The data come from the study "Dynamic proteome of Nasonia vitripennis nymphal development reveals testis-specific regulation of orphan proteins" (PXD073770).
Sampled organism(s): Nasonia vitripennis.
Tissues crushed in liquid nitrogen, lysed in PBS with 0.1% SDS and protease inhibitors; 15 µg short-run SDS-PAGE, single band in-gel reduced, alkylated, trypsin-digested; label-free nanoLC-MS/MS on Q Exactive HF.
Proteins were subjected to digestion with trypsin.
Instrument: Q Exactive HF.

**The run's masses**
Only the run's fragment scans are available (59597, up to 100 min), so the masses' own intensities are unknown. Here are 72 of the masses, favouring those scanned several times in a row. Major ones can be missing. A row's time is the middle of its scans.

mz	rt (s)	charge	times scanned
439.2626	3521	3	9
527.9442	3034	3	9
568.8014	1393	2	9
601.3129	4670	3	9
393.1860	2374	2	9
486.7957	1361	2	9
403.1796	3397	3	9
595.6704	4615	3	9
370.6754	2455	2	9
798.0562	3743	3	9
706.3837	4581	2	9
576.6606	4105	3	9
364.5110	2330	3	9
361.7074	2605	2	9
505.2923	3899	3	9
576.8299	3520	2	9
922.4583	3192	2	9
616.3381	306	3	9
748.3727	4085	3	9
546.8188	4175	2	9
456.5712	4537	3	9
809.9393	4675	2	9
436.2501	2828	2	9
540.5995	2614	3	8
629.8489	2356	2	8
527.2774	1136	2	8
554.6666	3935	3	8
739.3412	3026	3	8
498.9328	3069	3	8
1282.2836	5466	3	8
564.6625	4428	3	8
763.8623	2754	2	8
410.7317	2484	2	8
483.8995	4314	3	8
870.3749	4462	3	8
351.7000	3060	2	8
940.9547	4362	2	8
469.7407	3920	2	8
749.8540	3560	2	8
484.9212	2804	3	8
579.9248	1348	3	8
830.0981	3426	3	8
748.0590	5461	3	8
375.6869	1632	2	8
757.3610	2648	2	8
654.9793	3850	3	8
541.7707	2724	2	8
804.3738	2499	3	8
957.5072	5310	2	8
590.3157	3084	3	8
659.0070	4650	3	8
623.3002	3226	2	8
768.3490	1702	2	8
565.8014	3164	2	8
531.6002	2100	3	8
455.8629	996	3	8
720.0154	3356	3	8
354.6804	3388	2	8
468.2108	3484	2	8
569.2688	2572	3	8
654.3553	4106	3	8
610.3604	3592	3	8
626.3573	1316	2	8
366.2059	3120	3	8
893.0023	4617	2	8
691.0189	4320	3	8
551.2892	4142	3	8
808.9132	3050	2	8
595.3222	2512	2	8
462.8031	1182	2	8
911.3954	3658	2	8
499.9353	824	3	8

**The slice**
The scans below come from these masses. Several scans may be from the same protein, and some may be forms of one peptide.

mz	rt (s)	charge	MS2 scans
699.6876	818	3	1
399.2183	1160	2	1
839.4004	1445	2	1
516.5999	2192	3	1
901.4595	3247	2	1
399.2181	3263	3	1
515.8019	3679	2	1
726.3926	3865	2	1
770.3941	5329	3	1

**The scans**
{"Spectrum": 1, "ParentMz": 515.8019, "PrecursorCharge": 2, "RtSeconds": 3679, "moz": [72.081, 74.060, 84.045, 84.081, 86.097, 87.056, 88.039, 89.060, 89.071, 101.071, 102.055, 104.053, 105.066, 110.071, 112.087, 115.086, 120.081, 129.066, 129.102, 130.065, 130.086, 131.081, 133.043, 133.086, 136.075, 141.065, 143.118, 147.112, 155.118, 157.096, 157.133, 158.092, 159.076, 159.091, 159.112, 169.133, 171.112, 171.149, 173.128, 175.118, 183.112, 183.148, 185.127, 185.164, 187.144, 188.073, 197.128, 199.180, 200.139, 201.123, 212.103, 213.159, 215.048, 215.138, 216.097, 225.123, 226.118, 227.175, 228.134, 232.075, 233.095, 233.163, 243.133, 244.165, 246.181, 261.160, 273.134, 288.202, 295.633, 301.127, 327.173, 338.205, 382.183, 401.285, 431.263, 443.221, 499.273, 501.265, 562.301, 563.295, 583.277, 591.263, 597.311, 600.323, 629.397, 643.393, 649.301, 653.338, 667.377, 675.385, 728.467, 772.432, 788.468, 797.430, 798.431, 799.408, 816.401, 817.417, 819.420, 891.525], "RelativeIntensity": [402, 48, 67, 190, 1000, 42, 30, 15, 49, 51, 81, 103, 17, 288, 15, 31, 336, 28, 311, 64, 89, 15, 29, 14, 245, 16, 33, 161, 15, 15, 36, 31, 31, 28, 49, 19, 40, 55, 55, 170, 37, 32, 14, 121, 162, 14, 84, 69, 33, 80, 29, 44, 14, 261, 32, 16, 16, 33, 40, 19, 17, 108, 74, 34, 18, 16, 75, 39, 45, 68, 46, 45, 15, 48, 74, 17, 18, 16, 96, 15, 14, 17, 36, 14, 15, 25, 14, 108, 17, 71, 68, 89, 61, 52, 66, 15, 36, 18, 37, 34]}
Peptide matches:
- EILLMGGAVK, probability 0.99
Assignments: 72.081 immonium V, 84.045 immonium E-H2O, 84.081 immonium K-NH3, 86.097 immonium L/I, 102.055 a1, 104.053 immonium M, 129.102 y1-H2O, 130.086 y1-NH3, 147.112 y1, 215.138 a2, 225.123 b2-H2O, 228.134 int. GAV, 243.133 b2, 246.181 y2, 338.205 b3-H2O, 431.263 y5, 562.301 y6, 675.385 y7, 788.468 y8

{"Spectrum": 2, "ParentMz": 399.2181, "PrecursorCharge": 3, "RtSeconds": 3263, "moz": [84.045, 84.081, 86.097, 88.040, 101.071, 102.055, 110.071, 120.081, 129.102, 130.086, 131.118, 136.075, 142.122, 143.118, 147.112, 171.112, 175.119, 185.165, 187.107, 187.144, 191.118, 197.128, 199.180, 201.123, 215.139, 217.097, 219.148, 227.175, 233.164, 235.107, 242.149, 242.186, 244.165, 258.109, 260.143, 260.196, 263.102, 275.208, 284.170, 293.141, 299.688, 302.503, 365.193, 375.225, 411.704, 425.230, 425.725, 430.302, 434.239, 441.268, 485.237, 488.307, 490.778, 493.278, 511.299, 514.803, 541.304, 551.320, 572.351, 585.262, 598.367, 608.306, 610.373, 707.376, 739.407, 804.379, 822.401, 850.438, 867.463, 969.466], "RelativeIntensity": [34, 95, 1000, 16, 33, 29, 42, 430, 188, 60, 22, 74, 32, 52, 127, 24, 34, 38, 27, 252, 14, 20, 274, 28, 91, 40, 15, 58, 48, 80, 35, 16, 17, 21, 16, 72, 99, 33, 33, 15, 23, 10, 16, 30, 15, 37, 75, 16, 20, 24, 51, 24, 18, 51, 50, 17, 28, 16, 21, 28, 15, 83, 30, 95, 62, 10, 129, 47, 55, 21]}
Peptide matches:
- LIFDVDSMKK, probability 0.99
Assignments: 84.081 immonium K-NH3, 86.097 immonium L/I, 88.040 immonium D, 120.081 immonium F, 129.102 y1-H2O, 130.086 y1-NH3, 147.112 y1, 199.180 a2, 227.175 b2, 235.107 int. FD-CO, 260.143 int. MK, 263.102 int. FD, 275.208 y2, 411.704 y7++, 485.237 y8++, 493.278 y4, 608.306 y5, 707.376 y6, 822.401 y7, 969.466 y8

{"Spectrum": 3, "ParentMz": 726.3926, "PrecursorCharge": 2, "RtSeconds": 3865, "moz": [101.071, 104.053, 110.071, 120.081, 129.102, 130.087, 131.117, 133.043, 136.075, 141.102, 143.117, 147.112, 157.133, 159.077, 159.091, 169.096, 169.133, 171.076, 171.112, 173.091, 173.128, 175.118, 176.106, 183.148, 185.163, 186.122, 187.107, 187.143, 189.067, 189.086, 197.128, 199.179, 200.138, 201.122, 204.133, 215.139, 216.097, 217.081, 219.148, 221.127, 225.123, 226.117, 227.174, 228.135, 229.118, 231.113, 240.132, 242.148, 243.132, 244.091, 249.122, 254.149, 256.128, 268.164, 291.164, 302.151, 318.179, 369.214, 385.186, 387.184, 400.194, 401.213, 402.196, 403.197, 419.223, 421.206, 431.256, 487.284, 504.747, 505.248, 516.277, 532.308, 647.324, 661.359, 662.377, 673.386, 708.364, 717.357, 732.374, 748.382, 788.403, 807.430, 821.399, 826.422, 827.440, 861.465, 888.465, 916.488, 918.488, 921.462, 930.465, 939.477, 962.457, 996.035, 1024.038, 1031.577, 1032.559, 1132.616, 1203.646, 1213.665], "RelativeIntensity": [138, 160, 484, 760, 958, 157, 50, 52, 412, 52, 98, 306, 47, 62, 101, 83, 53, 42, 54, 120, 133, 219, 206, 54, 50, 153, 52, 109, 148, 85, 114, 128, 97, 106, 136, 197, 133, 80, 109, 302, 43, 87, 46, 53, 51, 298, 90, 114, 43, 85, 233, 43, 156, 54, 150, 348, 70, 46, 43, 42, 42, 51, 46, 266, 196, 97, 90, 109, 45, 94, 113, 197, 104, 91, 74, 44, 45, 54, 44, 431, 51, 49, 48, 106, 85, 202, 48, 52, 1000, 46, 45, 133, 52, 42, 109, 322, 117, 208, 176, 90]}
Peptide matches:
- FTATLGITDIQSGK, probability 0.99
Assignments: 101.071 immonium Q, 120.081 immonium F, 129.102 y1-H2O, 130.087 y1-NH3, 143.117 int. LG-CO, 147.112 y1, 171.112 int. LG, 173.091 int. TA, 186.122 y2-H2O, 187.107 y2-NH3, 187.143 int. TL-CO, 189.086 int. TD-CO, 197.128 int. TL-H2O, 201.122 int. DI-CO, 204.133 y2, 215.139 int. TL, 216.097 int. QS, 217.081 int. TD, 221.127 a2, 229.118 int. DI, 231.113 b2-H2O, 242.148 int. IQ, 249.122 b2, 291.164 y3, 302.151 b3-H2O, 387.184 int. GITD, 401.213 y4-H2O, 402.196 y4-NH3, 403.197 b4-H2O, 419.223 y4, 421.206 b4, 516.277 b5-H2O, 532.308 y5, 647.324 y6, 748.382 y7, 861.465 y8, 918.488 y9, 1031.577 y10, 1132.616 y11, 1203.646 y12

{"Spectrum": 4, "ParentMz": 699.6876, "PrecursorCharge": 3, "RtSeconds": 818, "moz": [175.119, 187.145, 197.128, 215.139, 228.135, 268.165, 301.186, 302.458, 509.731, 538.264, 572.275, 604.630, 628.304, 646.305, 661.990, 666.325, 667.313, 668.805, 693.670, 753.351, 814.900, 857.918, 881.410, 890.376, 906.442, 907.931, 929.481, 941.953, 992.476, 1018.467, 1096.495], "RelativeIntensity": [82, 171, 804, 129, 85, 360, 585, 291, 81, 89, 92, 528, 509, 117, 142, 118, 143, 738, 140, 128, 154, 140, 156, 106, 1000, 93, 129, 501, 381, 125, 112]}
Peptide matches:
- ITAPSHSSAVKKEDETDGPK, probability 0.90
Assignments: 187.145 a2, 197.128 b2-H2O, 215.139 b2, 268.165 b3-H2O, 301.186 y3, 509.731 y9++, 604.630 y17+++, 628.304 y6-H2O, 646.305 y6, 661.990 y19+++, 693.670 parent-H2O+++, 857.918 y16++, 890.376 y8, 906.442 y17++, 941.953 y18++, 992.476 y19++, 1018.467 y9
Another precursor seems to contribute: AAGRGDSQSSSSQQSQSEFR (3+, m/z 700.65): 175.119 y1, 538.264 y4, 666.325 y5, 753.351 y6, 881.410 y7, 1096.495 y9

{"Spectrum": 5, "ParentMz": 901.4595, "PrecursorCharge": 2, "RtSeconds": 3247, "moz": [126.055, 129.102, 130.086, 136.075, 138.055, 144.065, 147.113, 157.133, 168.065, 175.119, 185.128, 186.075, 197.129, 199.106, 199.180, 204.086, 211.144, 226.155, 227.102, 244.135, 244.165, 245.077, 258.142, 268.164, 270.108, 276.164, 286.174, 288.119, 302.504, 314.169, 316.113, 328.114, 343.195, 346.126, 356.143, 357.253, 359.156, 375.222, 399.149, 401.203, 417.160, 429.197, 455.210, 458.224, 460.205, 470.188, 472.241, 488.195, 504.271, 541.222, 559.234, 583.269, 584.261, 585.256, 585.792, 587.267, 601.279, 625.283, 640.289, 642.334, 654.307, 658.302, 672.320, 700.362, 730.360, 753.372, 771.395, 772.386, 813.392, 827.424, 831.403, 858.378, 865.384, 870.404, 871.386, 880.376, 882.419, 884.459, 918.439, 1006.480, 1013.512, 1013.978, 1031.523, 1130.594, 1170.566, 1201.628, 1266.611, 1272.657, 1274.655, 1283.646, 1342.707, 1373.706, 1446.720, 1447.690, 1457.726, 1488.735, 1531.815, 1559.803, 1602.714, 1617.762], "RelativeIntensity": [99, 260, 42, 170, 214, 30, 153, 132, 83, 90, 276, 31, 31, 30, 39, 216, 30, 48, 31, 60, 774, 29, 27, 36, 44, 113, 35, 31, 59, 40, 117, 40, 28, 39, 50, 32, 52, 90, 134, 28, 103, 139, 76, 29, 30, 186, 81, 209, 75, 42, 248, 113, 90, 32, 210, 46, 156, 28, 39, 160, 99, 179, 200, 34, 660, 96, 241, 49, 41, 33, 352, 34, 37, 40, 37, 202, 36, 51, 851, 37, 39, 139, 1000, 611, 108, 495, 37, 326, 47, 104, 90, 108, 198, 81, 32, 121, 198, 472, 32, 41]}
Peptide matches:
- IAEDTAAVISTPEEVEK, probability 0.99
Assignments: 129.102 y1-H2O, 130.086 y1-NH3, 147.113 y1, 157.133 a2, 185.128 b2, 199.106 int. TP, 227.102 int. PE, 245.077 int. ED, 258.142 y2-H2O, 270.108 int. DTA-H2O, 286.174 a3, 288.119 int. DTA, 314.169 b3, 316.113 int. AED, 328.114 int. EDT-H2O, 343.195 int. TAAV, 346.126 int. EDT, 356.143 int. PEE, 359.156 int. DTAA, 375.222 y3, 401.203 a4, 417.160 int. AEDT, 429.197 b4, 455.210 int. PEEV, 504.271 y4, 583.269 b6-H2O, 601.279 b6, 654.307 b7-H2O, 672.320 b7, 730.360 y6, 753.372 b8-H2O, 771.395 b8, 813.392 y7-H2O, 831.403 y7, 884.459 b9, 918.439 y8, 1013.512 y9-H2O, 1031.523 y9, 1130.594 y10, 1201.628 y11, 1272.657 y12, 1373.706 y13, 1488.735 y14, 1617.762 y15
Another precursor seems to contribute: LAEAGSEREVQLYIPK (2+, m/z 901.99): 244.165 y2, 658.302 b7, 1170.566 b11, 1446.720 b13, 1559.803 b14

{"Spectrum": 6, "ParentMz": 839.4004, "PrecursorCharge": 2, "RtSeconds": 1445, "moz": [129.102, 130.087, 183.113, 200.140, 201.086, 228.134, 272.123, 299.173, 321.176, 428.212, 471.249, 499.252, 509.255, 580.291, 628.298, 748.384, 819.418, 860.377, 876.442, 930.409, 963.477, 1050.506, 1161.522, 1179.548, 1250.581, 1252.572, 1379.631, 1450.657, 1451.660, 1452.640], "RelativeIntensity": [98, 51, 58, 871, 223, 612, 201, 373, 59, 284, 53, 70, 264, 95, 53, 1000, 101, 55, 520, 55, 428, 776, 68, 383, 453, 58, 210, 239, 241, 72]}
Peptide matches:
- NIAEAESSGAPAASTSSK, probability 0.99
Assignments: 129.102 y1-H2O, 130.087 y1-NH3, 200.140 a2, 201.086 int. AE, 228.134 b2, 272.123 int. AEA, 299.173 b3, 321.176 y3, 428.212 b4, 499.252 b5, 509.255 y5, 580.291 y6, 628.298 b6, 748.384 y8, 819.418 y9, 876.442 y10, 930.409 b10, 963.477 y11, 1050.506 y12, 1161.522 y13-H2O, 1179.548 y13, 1250.581 y14, 1379.631 y15, 1450.657 y16, 1451.660 y16 isotope

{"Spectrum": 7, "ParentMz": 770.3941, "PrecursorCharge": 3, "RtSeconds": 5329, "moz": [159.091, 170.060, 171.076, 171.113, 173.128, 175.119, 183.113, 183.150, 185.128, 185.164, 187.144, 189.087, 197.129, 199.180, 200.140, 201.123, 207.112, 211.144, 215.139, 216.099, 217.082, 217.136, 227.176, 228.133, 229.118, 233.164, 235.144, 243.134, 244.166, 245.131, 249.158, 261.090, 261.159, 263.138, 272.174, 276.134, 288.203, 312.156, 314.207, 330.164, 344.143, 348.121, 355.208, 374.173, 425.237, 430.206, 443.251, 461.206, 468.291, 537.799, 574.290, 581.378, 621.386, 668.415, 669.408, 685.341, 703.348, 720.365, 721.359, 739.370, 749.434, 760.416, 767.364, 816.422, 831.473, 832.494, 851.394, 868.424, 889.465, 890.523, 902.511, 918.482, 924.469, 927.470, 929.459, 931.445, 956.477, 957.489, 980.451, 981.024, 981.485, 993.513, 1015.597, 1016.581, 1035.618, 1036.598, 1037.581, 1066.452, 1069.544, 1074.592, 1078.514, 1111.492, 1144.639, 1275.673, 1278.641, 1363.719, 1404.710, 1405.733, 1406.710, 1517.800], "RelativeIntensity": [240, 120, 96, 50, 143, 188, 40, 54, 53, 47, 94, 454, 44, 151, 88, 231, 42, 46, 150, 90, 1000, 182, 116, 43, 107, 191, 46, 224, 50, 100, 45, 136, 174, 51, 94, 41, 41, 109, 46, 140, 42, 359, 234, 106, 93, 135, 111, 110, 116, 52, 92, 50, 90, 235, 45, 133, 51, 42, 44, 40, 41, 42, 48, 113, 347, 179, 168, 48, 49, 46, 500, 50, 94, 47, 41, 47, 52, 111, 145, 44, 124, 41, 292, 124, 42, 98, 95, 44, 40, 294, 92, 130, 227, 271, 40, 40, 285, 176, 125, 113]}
Peptide matches:
- SEMLESLLEMEIAYSLLHAK selected as M+2, probability 0.99
Assignments: 189.087 a2, 200.140 y2-H2O, 201.123 y2-NH3, 217.082 b2, 312.156 int. LES-H2O, 314.207 int. SLL, 330.164 int. LES, 348.121 b3, 355.208 y3, 374.173 int. EML, 443.251 y8-NH3++, 461.206 b4, 468.291 y4, 581.378 y5, 668.415 y6, 831.473 y7, 902.511 y8, 1015.597 y9, 1144.639 y10, 1275.673 y11, 1404.710 y12, 1517.800 y13

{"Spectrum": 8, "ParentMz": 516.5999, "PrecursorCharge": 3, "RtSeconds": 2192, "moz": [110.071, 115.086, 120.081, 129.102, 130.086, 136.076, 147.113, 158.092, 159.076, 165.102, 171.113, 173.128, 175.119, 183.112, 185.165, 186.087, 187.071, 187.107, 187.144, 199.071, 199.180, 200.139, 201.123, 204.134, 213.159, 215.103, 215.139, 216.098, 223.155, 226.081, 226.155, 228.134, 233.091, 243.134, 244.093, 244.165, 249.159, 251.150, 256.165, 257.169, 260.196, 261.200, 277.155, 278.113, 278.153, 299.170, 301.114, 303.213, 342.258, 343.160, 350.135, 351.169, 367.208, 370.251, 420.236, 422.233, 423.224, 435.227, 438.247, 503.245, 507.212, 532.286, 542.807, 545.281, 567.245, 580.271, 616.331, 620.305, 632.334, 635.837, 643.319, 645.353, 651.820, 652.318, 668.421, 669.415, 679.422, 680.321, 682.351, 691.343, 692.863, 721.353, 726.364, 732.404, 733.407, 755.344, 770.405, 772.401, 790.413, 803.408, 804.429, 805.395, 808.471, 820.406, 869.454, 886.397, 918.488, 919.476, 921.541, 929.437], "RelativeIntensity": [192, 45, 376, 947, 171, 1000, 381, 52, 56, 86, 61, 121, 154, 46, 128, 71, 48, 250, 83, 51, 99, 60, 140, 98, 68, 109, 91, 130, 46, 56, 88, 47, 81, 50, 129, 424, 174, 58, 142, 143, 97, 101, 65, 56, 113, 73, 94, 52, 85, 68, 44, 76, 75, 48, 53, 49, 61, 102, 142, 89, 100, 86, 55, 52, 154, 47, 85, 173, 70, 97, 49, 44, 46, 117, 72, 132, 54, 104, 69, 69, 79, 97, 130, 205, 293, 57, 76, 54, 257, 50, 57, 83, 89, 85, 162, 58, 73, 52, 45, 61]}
Peptide matches:
- YNADYIEKLPHGK, probability 0.99
Assignments: 110.071 immonium H, 129.102 y1-H2O, 130.086 y1-NH3, 136.076 immonium Y, 147.113 y1, 187.107 y2-NH3, 204.134 y2, 278.113 b2, 301.114 int. NAD, 350.135 int. ADY, 420.236 y4-H2O, 438.247 y4, 542.807 y9++, 635.837 y11++, 679.422 y6, 692.863 y12++, 808.471 y7, 921.541 y8

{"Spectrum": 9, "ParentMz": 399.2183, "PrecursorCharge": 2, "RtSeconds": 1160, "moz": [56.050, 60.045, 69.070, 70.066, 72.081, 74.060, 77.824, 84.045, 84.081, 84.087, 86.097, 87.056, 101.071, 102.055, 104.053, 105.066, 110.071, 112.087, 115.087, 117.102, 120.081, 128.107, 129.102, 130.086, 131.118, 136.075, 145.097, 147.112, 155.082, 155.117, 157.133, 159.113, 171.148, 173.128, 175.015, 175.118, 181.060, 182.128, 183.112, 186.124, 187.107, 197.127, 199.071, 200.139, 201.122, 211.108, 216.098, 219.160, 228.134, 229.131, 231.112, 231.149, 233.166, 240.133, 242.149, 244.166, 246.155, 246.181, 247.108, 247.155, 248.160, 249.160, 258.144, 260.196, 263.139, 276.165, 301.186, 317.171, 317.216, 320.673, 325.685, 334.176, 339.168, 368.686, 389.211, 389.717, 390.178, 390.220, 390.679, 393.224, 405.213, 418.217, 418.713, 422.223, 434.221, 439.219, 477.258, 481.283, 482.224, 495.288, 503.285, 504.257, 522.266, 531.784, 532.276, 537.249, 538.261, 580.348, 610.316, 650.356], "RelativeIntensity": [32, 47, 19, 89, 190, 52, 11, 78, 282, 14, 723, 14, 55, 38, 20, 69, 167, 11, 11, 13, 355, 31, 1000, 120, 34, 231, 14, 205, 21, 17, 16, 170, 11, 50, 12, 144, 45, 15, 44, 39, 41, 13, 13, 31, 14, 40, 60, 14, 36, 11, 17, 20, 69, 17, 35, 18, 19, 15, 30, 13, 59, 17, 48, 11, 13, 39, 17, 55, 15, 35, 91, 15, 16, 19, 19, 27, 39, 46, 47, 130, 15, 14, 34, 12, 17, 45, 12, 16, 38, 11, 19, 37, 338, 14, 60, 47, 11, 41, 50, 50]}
Peptide matches: unassigned

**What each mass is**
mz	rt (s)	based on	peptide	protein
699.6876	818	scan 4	ITAPSHSSAVKKEDETDGPK	Poly [ADP-ribose] polymerase (A0A7M7GCP0)
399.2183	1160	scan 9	unknown	-
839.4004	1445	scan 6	NIAEAESSGAPAASTSSK	Poly [ADP-ribose] polymerase (A0A7M7GCP0)
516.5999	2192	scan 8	YNADYIEKLPHGK	Poly [ADP-ribose] polymerase (A0A7M7GCP0)
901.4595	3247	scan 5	IAEDTAAVISTPEEVEK	Poly [ADP-ribose] polymerase (A0A7M7GCP0)
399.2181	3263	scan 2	LIFDVDSMKK	Poly [ADP-ribose] polymerase (A0A7M7GCP0)
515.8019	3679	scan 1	EILLMGGAVK	Poly [ADP-ribose] polymerase (A0A7M7GCP0)
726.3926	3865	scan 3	FTATLGITDIQSGK	Poly [ADP-ribose] polymerase (A0A7M7GCP0)
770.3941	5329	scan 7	SEMLESLLEMEIAYSLLHAK selected as M+2	Poly [ADP-ribose] polymerase (A0A7M7GCP0)

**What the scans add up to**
- Scans 1, 2, 3, 4, 5, 6, 7 and 8: 8 peptides of Poly [ADP-ribose] polymerase (A0A7M7GCP0). These scans cover residues 84-101, 353-372, 401-410, 413-429, 534-547, 654-663, 742-761 and 912-924 of its 992 residues.